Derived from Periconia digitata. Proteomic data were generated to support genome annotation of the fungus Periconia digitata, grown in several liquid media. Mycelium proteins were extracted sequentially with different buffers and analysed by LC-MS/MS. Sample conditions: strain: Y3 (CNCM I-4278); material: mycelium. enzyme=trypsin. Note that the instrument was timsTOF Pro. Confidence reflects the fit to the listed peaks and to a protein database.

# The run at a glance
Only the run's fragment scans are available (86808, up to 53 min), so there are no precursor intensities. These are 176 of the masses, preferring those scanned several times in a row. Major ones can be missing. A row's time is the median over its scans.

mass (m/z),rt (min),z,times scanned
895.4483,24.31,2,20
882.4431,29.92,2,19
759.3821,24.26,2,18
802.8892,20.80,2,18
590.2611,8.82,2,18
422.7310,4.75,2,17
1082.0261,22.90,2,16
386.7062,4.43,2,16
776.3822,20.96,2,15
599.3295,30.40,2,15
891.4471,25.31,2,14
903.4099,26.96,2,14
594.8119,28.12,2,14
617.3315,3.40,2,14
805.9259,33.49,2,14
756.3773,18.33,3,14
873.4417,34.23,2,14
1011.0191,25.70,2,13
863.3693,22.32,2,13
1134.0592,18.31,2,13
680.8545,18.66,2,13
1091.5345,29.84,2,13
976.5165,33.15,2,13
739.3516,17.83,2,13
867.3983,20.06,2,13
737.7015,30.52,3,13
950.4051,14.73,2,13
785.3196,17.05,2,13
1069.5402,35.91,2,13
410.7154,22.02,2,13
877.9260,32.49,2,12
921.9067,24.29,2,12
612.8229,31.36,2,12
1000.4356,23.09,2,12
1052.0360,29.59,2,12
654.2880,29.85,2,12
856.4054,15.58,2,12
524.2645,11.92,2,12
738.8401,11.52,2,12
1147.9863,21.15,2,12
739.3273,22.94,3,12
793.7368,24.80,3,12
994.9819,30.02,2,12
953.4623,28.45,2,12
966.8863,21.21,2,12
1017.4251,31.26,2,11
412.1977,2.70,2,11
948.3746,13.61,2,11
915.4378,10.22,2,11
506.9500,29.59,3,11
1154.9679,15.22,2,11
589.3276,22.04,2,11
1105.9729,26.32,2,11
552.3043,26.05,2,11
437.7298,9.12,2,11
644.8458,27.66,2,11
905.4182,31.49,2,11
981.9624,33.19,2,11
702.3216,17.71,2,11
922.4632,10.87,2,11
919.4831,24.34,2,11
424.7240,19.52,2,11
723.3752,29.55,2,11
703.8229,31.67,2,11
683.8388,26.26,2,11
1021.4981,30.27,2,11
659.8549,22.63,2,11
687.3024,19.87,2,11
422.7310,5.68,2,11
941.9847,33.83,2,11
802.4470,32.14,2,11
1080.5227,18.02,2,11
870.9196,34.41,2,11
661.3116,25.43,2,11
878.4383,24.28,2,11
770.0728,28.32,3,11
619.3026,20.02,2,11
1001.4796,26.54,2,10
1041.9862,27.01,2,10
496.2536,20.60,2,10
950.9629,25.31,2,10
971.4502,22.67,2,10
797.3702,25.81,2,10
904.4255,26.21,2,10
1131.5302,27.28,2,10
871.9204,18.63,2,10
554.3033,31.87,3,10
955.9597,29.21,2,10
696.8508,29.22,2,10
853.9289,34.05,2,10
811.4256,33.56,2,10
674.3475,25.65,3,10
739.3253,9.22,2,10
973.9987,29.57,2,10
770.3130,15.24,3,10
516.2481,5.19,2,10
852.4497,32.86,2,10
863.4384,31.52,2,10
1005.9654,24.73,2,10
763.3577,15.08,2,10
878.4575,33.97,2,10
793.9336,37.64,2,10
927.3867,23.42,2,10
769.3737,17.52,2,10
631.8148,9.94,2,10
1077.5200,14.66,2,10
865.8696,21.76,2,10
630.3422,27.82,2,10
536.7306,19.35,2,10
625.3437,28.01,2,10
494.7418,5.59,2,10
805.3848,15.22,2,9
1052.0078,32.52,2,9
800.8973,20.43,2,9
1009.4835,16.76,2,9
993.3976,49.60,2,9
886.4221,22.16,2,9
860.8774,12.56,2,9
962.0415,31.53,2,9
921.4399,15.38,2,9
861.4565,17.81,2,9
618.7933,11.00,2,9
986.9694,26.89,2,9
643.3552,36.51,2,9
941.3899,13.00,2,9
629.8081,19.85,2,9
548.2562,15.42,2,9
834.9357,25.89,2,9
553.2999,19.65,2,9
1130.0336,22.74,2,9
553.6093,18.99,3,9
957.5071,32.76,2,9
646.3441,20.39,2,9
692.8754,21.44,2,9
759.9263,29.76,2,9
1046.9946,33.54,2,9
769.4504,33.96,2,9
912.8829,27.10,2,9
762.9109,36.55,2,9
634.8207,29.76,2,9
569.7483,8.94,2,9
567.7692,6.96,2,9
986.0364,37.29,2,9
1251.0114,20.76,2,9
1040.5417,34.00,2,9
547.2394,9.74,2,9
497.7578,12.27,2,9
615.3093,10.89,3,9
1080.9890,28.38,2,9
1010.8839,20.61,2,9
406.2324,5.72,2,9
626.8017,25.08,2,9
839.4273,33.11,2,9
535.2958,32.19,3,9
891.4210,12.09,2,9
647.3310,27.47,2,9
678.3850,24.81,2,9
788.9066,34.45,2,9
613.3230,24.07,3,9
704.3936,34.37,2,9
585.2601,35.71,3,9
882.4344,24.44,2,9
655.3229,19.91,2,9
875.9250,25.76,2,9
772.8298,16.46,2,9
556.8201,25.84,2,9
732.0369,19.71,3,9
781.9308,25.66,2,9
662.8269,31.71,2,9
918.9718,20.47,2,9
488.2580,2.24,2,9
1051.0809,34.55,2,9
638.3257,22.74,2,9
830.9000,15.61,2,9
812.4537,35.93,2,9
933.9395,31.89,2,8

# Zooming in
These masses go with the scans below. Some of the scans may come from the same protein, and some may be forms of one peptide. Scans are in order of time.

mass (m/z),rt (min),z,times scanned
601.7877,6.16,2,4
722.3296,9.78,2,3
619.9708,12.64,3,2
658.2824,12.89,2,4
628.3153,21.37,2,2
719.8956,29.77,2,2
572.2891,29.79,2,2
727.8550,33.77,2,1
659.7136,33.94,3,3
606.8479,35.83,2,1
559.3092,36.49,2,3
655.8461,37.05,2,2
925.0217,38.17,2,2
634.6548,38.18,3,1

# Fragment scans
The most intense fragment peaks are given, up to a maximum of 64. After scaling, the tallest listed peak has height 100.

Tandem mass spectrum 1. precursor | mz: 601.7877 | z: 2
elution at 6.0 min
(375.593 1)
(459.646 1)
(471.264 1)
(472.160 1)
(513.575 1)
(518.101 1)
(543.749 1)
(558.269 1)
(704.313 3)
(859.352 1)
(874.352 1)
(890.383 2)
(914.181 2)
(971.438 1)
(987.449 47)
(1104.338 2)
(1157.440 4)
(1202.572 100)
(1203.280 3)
Interpreted peaks:
y8+: 704.313
y9+ +W: 890.383
y10+ +P: 987.449
y11++ +K: 558.269
precursor+: 1202.572
Likeliest peptide: SKPWEAGGGEGK (prob. 0.70)

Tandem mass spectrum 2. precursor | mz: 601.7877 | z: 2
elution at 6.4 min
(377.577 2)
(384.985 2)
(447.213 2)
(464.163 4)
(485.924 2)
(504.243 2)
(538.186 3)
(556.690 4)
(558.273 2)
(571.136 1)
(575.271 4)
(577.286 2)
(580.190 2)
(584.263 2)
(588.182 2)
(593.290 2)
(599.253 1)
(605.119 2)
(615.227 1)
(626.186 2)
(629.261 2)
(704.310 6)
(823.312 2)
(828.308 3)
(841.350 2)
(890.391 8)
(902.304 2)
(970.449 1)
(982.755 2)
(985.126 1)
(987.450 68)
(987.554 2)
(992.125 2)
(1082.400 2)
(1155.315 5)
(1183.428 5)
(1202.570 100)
Interpreted peaks:
y5+: 447.213
y6+ +G: 504.243
y7+ +A: 575.271
y8+ +E: 704.310
y9+ +W: 890.391
y10+ +P: 987.450
y11++ +K: 558.273
precursor-NH3++: 593.290
precursor+: 1202.570
Likeliest peptide: SKPWEAGGGEGK (prob. 0.99)

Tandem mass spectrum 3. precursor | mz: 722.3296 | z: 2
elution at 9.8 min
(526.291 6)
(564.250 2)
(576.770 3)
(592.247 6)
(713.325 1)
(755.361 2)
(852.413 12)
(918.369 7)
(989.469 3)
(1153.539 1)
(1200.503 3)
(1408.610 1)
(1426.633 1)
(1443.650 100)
Interpreted peaks:
y5+: 526.291
y8+ +GGD: 755.361
y9+ +P: 852.413
y10+ +H: 989.469
y11++ +Y: 576.770
b4+: 592.247
b8+: 918.369
b11+ +PNA: 1200.503
a4+: 564.250
precursor-H2O++: 713.325
precursor+: 1443.650
Likeliest peptide: YQYHPGGDPNAPK (prob. 0.99)

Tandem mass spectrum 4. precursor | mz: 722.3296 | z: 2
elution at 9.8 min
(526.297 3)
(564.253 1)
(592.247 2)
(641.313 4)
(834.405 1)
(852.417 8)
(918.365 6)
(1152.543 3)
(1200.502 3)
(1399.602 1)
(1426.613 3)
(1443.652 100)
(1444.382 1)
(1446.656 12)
The same precursor as scan 3 and at about the same time. Recurring here: that scan's b4+, b8+, b11+, y5+ and y9+.
Interpreted peaks:
y5+: 526.297
y6+ +D: 641.313
y9+ +PGG: 852.417
y11+ +YH: 1152.543
b4+: 592.247
b8+: 918.365
b11+ +PNA: 1200.502
y9-H2O+: 834.405
a4+: 564.253
precursor+: 1443.652
Likeliest peptide: YQYHPGGDPNAPK (prob. 0.90)

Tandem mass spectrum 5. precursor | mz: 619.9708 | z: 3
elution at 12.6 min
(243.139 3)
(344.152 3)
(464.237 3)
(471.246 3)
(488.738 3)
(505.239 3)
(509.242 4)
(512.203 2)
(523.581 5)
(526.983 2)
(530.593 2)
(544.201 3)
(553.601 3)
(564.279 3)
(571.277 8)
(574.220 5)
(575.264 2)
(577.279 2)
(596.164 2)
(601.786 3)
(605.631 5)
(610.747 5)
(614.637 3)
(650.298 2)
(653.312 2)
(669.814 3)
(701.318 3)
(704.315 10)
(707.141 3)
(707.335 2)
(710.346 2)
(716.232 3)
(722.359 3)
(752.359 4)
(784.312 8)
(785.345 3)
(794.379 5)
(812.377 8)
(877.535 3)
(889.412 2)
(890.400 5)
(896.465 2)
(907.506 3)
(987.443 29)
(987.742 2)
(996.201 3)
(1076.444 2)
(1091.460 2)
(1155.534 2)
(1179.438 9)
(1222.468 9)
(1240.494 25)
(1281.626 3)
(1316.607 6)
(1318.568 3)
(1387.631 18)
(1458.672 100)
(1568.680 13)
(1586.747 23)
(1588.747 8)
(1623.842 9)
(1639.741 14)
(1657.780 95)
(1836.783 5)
Against scan 2, the neutral mass is about 655.33 Da heavier. Recurring here: that scan's y7+, y8+, y9+ and y10+.
Interpreted peaks:
y7+: 575.264
y8+ +E: 704.315
y9+ +W: 890.400
y10+ +P: 987.443
y12++ +SK: 601.786
y13+ +N: 1316.607
y14+ +A: 1387.631
y15+ +A: 1458.672
y16+ +Q: 1586.747
y17+ +A: 1657.780
b5+: 471.246
y8-NH3++: 344.152
y13-NH3++: 650.298
y17-H2O+: 1639.741
Likeliest peptide: TVAQAANSKPWEAGGGEGK (prob. 0.90)

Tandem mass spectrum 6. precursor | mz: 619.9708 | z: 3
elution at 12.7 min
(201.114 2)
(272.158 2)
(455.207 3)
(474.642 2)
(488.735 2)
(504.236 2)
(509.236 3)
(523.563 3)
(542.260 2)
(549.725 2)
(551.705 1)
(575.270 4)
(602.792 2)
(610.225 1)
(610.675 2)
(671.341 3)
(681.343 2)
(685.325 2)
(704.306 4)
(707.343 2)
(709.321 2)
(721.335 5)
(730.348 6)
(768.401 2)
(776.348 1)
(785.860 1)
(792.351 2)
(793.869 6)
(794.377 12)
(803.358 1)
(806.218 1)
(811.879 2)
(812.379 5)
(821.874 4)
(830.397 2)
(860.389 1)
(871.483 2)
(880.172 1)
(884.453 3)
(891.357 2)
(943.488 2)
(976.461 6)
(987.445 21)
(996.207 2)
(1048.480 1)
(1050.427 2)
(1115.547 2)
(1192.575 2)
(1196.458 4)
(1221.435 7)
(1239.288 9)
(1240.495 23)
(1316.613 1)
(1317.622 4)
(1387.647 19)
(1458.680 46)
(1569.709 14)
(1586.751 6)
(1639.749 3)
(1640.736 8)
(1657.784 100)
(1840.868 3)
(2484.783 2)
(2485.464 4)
Same precursor as scan 5 and at about the same time. Shared peaks include that scan's y7+, y8+, y10+, y13+, y14+, y15+, y16+ and y17+.
Interpreted peaks:
y6+: 504.236
y7+ +A: 575.270
y8+ +E: 704.306
y10+ +PW: 987.445
y11+ +K: 1115.547
y13+ +NS: 1316.613
y14+ +A: 1387.647
y15+ +A: 1458.680
y16+ +Q: 1586.751
y16++: 793.869
y17+ +A: 1657.784
b3+ +TVA: 272.158
y14-H2O++: 685.325
y15-NH3++: 721.335
y16-NH3+: 1569.709
y17-H2O+: 1639.749
y17-NH3+: 1640.736
y16++ iso1: 794.377
Likeliest peptide: TVAQAANSKPWEAGGGEGK (prob. 0.99)

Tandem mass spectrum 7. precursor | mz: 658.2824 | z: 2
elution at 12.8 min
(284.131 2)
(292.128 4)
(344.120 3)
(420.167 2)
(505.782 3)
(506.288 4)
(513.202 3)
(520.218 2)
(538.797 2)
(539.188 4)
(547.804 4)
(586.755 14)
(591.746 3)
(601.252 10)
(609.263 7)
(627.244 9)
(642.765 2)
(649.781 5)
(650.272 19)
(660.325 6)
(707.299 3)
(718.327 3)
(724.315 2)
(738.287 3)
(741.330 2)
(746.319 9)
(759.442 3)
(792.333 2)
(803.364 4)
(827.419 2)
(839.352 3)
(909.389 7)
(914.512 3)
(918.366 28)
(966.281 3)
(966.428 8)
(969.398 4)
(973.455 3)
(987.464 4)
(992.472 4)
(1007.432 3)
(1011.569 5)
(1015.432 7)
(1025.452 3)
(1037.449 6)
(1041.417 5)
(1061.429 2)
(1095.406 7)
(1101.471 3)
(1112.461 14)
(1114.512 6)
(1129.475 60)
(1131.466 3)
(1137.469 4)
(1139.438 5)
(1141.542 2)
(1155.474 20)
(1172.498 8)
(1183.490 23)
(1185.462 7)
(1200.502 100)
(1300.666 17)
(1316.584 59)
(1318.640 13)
Against scan 3, this peptide measures about 128.09 Da lighter. Recurring here: that scan's b8+ and b11+. Shifted by that mass: scan 3's y9+ to 724.315 (y8+ here).
Interpreted peaks:
y8+: 724.315
b2+ +YQ: 292.128
b6+: 746.319
b8+ +GD: 918.366
b9+ +P: 1015.432
b10+ +N: 1129.475
b11+ +A: 1200.502
y7-H2O+: 609.263
y8-NH3+: 707.299
y10-NH3+: 1007.432
b10-NH3+: 1112.461
b11-NH3+: 1183.490
b11-H2O++: 591.746
a6+: 718.327
a10+: 1101.471
precursor-NH3++: 649.781
Likeliest peptide: YQYHPGGDPNAP (prob. 0.99)

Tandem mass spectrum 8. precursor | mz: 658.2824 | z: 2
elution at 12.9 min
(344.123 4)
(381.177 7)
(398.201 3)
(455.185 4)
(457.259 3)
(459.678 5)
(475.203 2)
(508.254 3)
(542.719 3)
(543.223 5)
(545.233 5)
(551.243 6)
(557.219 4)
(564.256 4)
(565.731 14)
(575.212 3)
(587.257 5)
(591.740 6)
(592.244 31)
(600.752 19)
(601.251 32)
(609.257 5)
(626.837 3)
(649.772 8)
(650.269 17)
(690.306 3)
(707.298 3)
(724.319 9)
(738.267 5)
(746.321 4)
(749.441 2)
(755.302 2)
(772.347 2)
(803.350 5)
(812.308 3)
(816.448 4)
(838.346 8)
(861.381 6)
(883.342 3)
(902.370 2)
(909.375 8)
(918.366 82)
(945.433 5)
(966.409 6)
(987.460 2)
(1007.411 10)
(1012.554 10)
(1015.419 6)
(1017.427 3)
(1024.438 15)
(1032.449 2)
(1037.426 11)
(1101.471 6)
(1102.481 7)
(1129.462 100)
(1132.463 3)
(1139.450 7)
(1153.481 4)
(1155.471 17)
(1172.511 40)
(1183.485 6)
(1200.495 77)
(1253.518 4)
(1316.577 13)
The same precursor as scan 7 and at about the same time. Shared peaks include scan 7's b6+, b8+, b9+, b10+, b11+ and y8+.
Interpreted peaks:
y4+: 398.201
y8+: 724.319
y9+ +H: 861.381
y10+ +Y: 1024.438
b3+ +YQY: 455.185
b4+ +H: 592.244
b6+ +PG: 746.321
b8+ +GD: 918.366
b9+ +P: 1015.419
b10+ +N: 1129.462
b11+ +A: 1200.495
b11++: 600.752
y4-NH3+: 381.177
y7-H2O+: 609.257
y8-NH3+: 707.298
y10-NH3+: 1007.411
b11-H2O++: 591.740
a4+: 564.256
a10+: 1101.471
precursor-NH3++: 649.772
a10+ iso1: 1102.481
Likeliest peptide: YQYHPGGDPNAP (prob. 0.99)

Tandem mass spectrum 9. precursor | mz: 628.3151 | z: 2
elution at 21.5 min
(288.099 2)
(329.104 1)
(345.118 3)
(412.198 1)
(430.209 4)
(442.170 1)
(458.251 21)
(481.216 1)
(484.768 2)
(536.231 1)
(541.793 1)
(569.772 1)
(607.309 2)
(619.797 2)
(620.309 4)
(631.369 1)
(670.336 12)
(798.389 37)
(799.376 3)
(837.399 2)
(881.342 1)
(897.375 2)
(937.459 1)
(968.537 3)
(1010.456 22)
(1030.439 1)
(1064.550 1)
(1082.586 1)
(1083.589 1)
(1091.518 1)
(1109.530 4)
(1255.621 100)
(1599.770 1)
Interpreted peaks:
y6+: 670.336
y9+ +GIK: 968.537
y9++: 484.768
y10+ +N: 1082.586
y10++: 541.793
b2+ +[+42.0106]-MN: 288.099
b3+ +G: 345.118
b7+: 798.389
b9+ +PD: 1010.456
b10+ +V: 1109.530
b10-H2O+: 1091.518
precursor-NH3++: 619.797
precursor+: 1255.621
y10+ iso1: 1083.589
Likeliest peptide: [+42.0106]-MNGIKPDPDVK (prob. 0.99)

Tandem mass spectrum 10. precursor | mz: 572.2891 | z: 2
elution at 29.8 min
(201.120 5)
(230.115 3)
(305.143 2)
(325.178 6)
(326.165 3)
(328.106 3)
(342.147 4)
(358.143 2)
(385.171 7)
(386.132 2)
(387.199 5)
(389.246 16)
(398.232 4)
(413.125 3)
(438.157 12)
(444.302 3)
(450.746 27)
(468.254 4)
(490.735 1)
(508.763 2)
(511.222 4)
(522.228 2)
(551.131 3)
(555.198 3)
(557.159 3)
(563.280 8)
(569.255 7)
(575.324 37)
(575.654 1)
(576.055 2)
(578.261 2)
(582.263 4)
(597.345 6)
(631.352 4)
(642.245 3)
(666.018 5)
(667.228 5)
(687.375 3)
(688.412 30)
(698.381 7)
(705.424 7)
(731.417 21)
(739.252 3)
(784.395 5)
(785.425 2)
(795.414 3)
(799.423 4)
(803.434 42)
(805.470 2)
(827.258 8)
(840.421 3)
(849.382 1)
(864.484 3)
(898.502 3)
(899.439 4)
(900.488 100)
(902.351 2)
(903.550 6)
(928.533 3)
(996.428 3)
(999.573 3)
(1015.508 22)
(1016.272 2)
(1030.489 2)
Interpreted peaks:
y3+ +LTR: 389.246
y4+ +W: 575.324
y5+ +L: 688.412
y6+ +D: 803.434
y7+ +P: 900.488
y7++: 450.746
y8+ +D: 1015.508
b6+: 569.255
y6-H2O+: 785.425
b5-H2O+: 438.157
precursor-H2O++: 563.280
Likeliest peptide: GADPDLWLTR (prob. 0.99)

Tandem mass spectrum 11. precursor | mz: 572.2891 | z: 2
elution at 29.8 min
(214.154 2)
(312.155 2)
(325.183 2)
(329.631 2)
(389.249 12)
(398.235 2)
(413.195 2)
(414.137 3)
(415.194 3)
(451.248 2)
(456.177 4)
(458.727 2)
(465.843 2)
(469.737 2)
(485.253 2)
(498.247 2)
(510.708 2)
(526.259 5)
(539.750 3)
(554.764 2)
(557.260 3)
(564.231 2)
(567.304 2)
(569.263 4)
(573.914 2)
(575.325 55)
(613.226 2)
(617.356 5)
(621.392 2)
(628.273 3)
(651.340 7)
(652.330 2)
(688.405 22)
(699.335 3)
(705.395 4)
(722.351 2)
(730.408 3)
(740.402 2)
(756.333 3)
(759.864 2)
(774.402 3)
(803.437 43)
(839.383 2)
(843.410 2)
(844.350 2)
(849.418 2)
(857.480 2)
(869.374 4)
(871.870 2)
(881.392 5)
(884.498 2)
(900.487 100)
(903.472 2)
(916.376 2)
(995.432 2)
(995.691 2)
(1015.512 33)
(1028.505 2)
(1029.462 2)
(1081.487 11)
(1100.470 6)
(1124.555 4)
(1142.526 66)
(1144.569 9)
The same precursor as scan 10 and at about the same time. Recurring here: that scan's y3+, y4+, y5+, y6+, y7+ and y8+.
Interpreted peaks:
y3+ +LTR: 389.249
y4+ +W: 575.325
y5+ +L: 688.405
y6+ +D: 803.437
y7+ +P: 900.487
y8+ +D: 1015.512
b5+: 456.177
int(DLW): 415.194
Likeliest peptide: GADPDLWLTR (prob. 0.99)

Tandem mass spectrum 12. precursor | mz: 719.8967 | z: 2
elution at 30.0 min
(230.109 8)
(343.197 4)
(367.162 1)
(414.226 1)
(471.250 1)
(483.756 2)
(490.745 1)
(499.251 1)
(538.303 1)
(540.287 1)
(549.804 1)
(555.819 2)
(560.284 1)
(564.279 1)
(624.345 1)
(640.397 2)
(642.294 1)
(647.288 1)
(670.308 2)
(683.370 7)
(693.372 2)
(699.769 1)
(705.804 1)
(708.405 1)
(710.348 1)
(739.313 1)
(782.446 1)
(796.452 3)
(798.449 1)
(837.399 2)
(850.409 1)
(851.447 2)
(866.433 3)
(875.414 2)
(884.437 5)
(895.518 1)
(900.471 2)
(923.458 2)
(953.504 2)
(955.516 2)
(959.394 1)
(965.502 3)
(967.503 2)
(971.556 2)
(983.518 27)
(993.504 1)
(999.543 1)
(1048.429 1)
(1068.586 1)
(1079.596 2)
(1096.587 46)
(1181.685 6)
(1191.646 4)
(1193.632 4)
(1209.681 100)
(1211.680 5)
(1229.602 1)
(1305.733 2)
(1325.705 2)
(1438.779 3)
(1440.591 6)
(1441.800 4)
Interpreted peaks:
y2+ +PN: 230.109
y3+ +I: 343.197
b5+: 499.251
b7+ +AL: 683.370
b9+ +NS: 884.437
b10+ +V: 983.518
b11+ +I: 1096.587
b12+ +I: 1209.681
b9-H2O+: 866.433
b10-H2O+: 965.502
b10-NH3++: 483.756
b11-NH3++: 540.287
a10+: 955.516
a12+: 1181.685
precursor+: 1438.779
Likeliest peptide: KDAPSALNSVIIPN (prob. 0.90)

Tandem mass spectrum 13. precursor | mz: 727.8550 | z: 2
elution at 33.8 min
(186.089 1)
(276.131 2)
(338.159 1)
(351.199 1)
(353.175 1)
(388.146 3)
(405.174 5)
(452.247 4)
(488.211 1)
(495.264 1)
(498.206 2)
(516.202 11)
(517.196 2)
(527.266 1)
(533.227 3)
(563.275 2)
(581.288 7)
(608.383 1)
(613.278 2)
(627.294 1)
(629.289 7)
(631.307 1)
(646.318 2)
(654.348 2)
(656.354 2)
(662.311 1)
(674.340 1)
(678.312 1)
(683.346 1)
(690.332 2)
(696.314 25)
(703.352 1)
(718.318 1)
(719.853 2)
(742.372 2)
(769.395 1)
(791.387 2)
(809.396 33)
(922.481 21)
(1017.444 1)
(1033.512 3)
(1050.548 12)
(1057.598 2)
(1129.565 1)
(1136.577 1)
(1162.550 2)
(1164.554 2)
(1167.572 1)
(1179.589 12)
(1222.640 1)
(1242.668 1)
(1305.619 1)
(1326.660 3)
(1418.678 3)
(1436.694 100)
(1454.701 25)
Interpreted peaks:
y3+ +GFK: 351.199
y4+ +T: 452.247
y5+ +E: 581.288
y6+ +D: 696.314
y7+ +L: 809.396
y8+ +L: 922.481
y9+ +Q: 1050.548
y10+ +E: 1179.589
y11+ +F: 1326.660
b2+ +QF: 276.131
b3+ +E: 405.174
b4+ +Q: 533.227
b5+ +L: 646.318
y5-H2O+: 563.275
y6-H2O+: 678.312
y7-H2O+: 791.387
y9-NH3+: 1033.512
y10-NH3+: 1162.550
b3-NH3+: 388.146
b4-NH3+: 516.202
b5-NH3+: 629.289
b6-NH3+: 742.372
precursor+: 1454.701
Likeliest peptide: QFEQLLDETGFK (prob. 0.99)

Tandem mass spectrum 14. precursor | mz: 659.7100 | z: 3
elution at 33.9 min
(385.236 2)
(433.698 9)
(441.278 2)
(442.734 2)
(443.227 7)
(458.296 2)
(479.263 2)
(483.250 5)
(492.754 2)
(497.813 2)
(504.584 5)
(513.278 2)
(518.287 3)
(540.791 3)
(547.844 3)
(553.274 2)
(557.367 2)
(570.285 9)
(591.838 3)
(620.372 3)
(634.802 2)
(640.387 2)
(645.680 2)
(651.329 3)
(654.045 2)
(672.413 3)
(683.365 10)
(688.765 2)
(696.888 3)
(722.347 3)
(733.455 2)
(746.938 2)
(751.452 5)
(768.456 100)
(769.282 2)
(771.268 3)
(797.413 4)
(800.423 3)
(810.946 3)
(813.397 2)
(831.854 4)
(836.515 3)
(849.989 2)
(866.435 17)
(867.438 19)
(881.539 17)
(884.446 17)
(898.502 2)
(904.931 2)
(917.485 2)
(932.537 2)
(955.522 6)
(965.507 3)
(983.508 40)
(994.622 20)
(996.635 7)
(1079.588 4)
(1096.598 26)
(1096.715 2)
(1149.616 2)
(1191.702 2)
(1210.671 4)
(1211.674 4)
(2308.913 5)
Against scan 12, this peptide measures about 538.33 Da heavier. The peaks in common include scan 12's b7+, b9+, b10+ and b11+. Shifted by that mass: scan 12's y2+ to 768.456 (y7+ here), y3+ to 881.539 (y8+ here).
Interpreted peaks:
y4+: 458.296
y5+ +V: 557.367
y7+ +PN: 768.456
y8+ +I: 881.539
y8++: 441.278
y9+ +I: 994.622
y9++: 497.813
b6+: 570.285
b7+ +L: 683.365
b8+ +N: 797.413
b9+ +S: 884.446
b9++: 442.734
b10+ +V: 983.508
b11+ +I: 1096.598
b16++: 810.946
b9-H2O+: 866.435
b10-H2O+: 965.507
b10-H2O++: 483.250
a10+: 955.522
precursor-NH3+++: 654.045
b9-H2O+ iso1: 867.438
Likeliest peptide: KDAPSALNSVIIPNVTLPK (prob. 0.99)

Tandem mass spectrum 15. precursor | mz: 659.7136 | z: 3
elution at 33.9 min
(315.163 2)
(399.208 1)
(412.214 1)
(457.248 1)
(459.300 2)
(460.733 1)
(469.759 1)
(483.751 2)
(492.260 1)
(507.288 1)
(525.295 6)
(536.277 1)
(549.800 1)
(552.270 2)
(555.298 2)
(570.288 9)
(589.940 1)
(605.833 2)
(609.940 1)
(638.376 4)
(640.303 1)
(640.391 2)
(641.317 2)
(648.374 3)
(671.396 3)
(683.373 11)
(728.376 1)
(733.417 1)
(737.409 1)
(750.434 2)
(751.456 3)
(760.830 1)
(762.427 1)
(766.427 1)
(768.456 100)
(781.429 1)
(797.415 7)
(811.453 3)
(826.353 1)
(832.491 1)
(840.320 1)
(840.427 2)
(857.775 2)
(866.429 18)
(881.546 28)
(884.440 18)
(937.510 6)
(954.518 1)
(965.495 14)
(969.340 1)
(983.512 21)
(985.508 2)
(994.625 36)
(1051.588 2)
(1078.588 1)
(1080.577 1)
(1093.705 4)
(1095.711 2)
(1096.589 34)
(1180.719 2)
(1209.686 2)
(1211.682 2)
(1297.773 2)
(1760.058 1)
Same precursor as scan 14 and at about the same time. Shared peaks include that scan's b7+, b8+, b9+, b10+, b11+, y7+, y8+ and y9+.
Interpreted peaks:
y6+: 671.396
y7+ +P: 768.456
y8+ +I: 881.546
y9+ +I: 994.625
y10+ +V: 1093.705
y11+ +S: 1180.719
b3+ +KDA: 315.163
b4+ +P: 412.214
b6+ +SA: 570.288
b7+ +L: 683.373
b8+ +N: 797.415
b8++: 399.208
b9+ +S: 884.440
b10+ +V: 983.512
b10++: 492.260
b11+ +I: 1096.589
b12+ +I: 1209.686
b6-H2O+: 552.270
b9-H2O+: 866.429
b10-H2O+: 965.495
b10-NH3++: 483.751
b11-H2O+: 1078.588
Likeliest peptide: KDAPSALNSVIIPNVTLPK (prob. 0.99)

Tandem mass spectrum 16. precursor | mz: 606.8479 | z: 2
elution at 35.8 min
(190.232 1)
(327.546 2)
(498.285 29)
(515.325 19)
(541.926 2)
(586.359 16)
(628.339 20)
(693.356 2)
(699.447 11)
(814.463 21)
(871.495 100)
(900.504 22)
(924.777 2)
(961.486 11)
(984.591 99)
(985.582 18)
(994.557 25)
Interpreted peaks:
y4+: 515.325
y5+ +A: 586.359
y6+ +I: 699.447
y7+ +D: 814.463
y8+ +G: 871.495
y9+ +L: 984.591
Likeliest peptide: EVLGDIAQLVR (prob. 0.99)

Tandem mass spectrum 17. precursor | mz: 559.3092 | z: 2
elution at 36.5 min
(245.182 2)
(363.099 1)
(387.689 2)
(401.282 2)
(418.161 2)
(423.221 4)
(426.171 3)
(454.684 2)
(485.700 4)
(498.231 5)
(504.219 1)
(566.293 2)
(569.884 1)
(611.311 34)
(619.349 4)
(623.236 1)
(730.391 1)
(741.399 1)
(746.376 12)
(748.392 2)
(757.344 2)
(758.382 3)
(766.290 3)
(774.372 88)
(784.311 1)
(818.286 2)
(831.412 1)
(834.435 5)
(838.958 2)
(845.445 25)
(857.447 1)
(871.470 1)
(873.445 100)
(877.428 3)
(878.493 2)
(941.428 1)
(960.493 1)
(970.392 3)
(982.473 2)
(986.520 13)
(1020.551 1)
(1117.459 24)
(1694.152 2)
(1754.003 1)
Interpreted peaks:
y2+ +LL: 245.182
b4+: 498.231
b5+ +L: 611.311
b6+ +Y: 774.372
b6++: 387.689
b7+ +V: 873.445
b8+ +L: 986.520
b6-NH3+: 757.344
a6+: 746.376
a7+: 845.445
Likeliest peptide: RDPELYVLL (prob. 0.99)

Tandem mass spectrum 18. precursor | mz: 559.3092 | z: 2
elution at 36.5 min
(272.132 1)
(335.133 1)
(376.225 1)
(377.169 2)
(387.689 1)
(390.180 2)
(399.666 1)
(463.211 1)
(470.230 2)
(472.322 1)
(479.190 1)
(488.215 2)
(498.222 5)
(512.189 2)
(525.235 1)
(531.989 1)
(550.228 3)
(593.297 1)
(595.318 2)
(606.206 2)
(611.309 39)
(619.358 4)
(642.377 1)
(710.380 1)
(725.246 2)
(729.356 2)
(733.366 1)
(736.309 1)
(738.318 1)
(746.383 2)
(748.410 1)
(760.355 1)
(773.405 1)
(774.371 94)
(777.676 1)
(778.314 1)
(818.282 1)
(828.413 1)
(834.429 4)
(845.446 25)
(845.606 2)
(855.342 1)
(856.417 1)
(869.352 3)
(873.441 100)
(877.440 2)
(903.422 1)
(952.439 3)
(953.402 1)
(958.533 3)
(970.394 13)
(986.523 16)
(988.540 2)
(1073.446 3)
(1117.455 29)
Same precursor as scan 17 and at about the same time. Shared peaks include that scan's b4+, b5+, b6+, b6++, b7+ and b8+.
Interpreted peaks:
b2+ +RD: 272.132
b4+ +PE: 498.222
b5+ +L: 611.309
b6+ +Y: 774.371
b6++: 387.689
b7+ +V: 873.441
b8+ +L: 986.523
b5-H2O+: 593.297
b7-NH3+: 856.417
a4+: 470.230
a7+: 845.446
a8+: 958.533
Likeliest peptide: RDPELYVLL (prob. 0.99)

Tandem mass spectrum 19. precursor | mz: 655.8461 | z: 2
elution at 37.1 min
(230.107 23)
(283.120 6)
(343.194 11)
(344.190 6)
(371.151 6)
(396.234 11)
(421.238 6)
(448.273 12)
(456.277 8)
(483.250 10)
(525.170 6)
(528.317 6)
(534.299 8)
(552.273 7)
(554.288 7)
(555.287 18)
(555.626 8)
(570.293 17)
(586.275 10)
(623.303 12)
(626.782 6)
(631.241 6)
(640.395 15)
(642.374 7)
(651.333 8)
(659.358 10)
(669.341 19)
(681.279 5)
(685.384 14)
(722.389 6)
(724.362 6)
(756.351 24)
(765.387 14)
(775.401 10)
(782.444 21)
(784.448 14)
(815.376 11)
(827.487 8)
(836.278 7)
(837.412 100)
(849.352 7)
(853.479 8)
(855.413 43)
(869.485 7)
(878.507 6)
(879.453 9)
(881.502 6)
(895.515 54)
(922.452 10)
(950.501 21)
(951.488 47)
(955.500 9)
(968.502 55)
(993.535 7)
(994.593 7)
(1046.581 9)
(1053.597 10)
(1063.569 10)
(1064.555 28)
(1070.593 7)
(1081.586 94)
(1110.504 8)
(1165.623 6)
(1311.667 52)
Relative to scan 12, this peptide measures about 128.10 Da lighter. The peaks in common include that scan's y2+ and y3+. Shifted by that mass: that scan's b5+ to 371.151 (b4+ here), b9+ to 756.351 (b8+ here), b10+ to 855.413 (b9+ here), b11+ to 968.502 (b10+ here), b12+ to 1081.586 (b11+ here).
Interpreted peaks:
y2+ +PN: 230.107
y3+ +I: 343.194
y4+ +I: 456.277
y6+ +SV: 642.374
y8+ +LN: 869.485
b4+: 371.151
b6+ +AL: 555.287
b8+ +NS: 756.351
b9+ +V: 855.413
b10+ +I: 968.502
b11+ +I: 1081.586
b9-H2O+: 837.412
b10-H2O+: 950.501
b10-NH3+: 951.488
b11-H2O+: 1063.569
b11-NH3+: 1064.555
int(PSALN): 483.250
Likeliest peptide: DAPSALNSVIIPN (prob. 0.99)

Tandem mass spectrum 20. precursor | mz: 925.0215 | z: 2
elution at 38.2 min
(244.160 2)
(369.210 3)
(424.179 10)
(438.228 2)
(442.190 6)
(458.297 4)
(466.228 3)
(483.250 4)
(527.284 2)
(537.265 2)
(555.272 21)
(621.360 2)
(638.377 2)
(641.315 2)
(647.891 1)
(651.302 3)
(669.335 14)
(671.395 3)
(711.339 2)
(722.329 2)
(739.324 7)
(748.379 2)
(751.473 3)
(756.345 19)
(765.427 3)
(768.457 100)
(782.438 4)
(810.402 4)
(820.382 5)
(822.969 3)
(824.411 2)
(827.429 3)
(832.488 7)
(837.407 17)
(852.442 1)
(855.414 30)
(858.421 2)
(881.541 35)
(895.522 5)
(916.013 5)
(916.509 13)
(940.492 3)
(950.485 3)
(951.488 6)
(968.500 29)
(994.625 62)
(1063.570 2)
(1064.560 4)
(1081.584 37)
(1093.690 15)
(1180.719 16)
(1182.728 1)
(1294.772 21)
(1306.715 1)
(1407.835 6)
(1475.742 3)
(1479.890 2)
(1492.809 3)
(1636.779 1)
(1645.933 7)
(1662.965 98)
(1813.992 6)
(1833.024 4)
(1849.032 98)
Compared with scan 14, this peptide measures about 128.08 Da lighter. Recurring here: that scan's y4+, y7+, y8+ and y9+. Shifted by that mass: that scan's b7+ to 555.272 (b6+ here), b10+ to 855.414 (b9+ here), b11+ to 968.500 (b10+ here).
Interpreted peaks:
y2+ +PK: 244.160
y4+ +TL: 458.297
y6+ +NV: 671.395
y7+ +P: 768.457
y8+ +I: 881.541
y9+ +I: 994.625
y10+ +V: 1093.690
y11+ +S: 1180.719
y12+ +N: 1294.772
y12++: 647.891
y13+ +L: 1407.835
y16+ +PSA: 1662.965
b5+: 442.190
b6+ +L: 555.272
b8+ +NS: 756.345
b9+ +V: 855.414
b10+ +I: 968.500
b11+ +I: 1081.584
b15+: 1492.809
y16-NH3+: 1645.933
y16-H2O++: 822.969
b5-H2O+: 424.179
b6-H2O+: 537.265
b7-H2O+: 651.302
b8-NH3+: 739.324
b9-H2O+: 837.407
b10-H2O+: 950.485
b10-NH3+: 951.488
b11-H2O+: 1063.570
b11-NH3+: 1064.560
b15-NH3+: 1475.742
precursor-H2O++: 916.013
precursor-NH3++: 916.509
precursor+: 1849.032
int(PSAL): 369.210
int(PSALN): 483.250
Likeliest peptide: DAPSALNSVIIPNVTLPK (prob. 0.99)

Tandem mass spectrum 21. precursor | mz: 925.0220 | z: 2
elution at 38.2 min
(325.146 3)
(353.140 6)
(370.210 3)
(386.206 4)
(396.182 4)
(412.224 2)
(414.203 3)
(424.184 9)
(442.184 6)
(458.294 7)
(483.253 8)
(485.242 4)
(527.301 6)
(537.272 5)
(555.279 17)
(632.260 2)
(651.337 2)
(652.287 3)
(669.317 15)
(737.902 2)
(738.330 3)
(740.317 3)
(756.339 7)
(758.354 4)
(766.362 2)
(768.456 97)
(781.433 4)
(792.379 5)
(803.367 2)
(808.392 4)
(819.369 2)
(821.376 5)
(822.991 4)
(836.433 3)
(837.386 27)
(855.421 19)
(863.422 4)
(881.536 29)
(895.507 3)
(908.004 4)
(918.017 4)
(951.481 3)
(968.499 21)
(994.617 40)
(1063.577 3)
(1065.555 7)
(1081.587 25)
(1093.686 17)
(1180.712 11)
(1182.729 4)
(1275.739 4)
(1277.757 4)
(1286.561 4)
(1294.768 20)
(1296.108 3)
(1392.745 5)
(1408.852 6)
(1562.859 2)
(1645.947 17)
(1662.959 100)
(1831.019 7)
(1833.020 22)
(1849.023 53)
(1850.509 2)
Same precursor as scan 20 and at about the same time. Shared peaks include scan 20's y4+, y7+, y8+, y9+, y10+, y11+, y12+ and y16+.
Interpreted peaks:
y4+: 458.294
y7+ +PNV: 768.456
y8+ +I: 881.536
y9+ +I: 994.617
y10+ +V: 1093.686
y11+ +S: 1180.712
y12+ +N: 1294.768
y16+: 1662.959
b5+: 442.184
b6+ +L: 555.279
b7+ +N: 669.317
b8+ +S: 756.339
b9+ +V: 855.421
b10+ +I: 968.499
b11+ +I: 1081.587
y12-NH3+: 1277.757
y16-NH3+: 1645.947
y16-H2O++: 822.991
b4-H2O+: 353.140
b5-H2O+: 424.184
b6-H2O+: 537.272
b7-NH3+: 652.287
b8-H2O+: 738.330
b10-NH3+: 951.481
b11-H2O+: 1063.577
precursor+: 1849.023
int(PSALN): 483.253
Likeliest peptide: DAPSALNSVIIPNVTLPK (prob. 0.90)

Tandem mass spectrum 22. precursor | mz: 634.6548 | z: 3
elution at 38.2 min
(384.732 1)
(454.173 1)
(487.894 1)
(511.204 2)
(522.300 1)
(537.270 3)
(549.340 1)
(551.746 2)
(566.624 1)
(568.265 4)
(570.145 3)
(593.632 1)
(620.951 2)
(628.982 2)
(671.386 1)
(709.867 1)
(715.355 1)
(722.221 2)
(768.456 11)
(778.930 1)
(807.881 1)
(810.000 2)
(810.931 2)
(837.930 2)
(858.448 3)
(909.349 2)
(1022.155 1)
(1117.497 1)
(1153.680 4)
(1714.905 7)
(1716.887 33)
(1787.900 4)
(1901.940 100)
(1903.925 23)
Interpreted peaks: none
Likeliest peptide: unassigned

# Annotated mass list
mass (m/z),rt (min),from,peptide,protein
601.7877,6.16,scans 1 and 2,SKPWEAGGGEGK,Uncharacterized protein (A0A9W4UKL6)
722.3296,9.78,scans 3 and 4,YQYHPGGDPNAPK,Uncharacterized protein (A0A9W4UKL6)
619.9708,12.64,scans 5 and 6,TVAQAANSKPWEAGGGEGK,Uncharacterized protein (A0A9W4UKL6)
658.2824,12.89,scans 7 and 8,YQYHPGGDPNAP,Uncharacterized protein (A0A9W4UKL6)
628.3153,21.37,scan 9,[+42.0106]-MNGIKPDPDVK,Transcription initiation factor IIF subunit beta (A0A9W4XI12)
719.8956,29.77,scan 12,KDAPSALNSVIIPN,Uncharacterized protein (A0A9W4UKL6)
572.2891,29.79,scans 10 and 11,GADPDLWLTR,Transcription initiation factor IIF subunit beta (A0A9W4XI12)
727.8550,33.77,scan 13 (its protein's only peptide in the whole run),QFEQLLDETGFK,S-adenosyl-L-methionine-dependent methyltransferase (A0A9W4XKF6) (rests on one peptide)
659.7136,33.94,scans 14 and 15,KDAPSALNSVIIPNVTLPK,Uncharacterized protein (A0A9W4UKL6)
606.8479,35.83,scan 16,EVLGDIAQLVR,Transcription initiation factor IIF subunit beta (A0A9W4XI12)
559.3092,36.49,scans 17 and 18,RDPELYVLL,Uncharacterized protein (A0A9W4UKL6)
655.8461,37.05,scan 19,DAPSALNSVIIPN,Uncharacterized protein (A0A9W4UKL6)
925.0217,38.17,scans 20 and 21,DAPSALNSVIIPNVTLPK,Uncharacterized protein (A0A9W4UKL6)
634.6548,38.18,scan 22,unknown,-

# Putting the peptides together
- Scans 2, 3, 4, 5, 6, 7, 8, 12, 14, 15, 17, 18, 19, 20 and 21: 9 peptides of Uncharacterized protein (PDIGIT_LOCUS10819, A0A9W4UKL6). These scans cover residues 48-56 and 82-132 of its 260 residues. Scan 1 may belong here too.
- Scans 9, 10, 11 and 16: 3 peptides of Transcription initiation factor IIF subunit beta (PDIGIT_LOCUS2305, A0A9W4XI12). These scans cover residues 1-11, 41-50 and 296-306 of its 354 residues.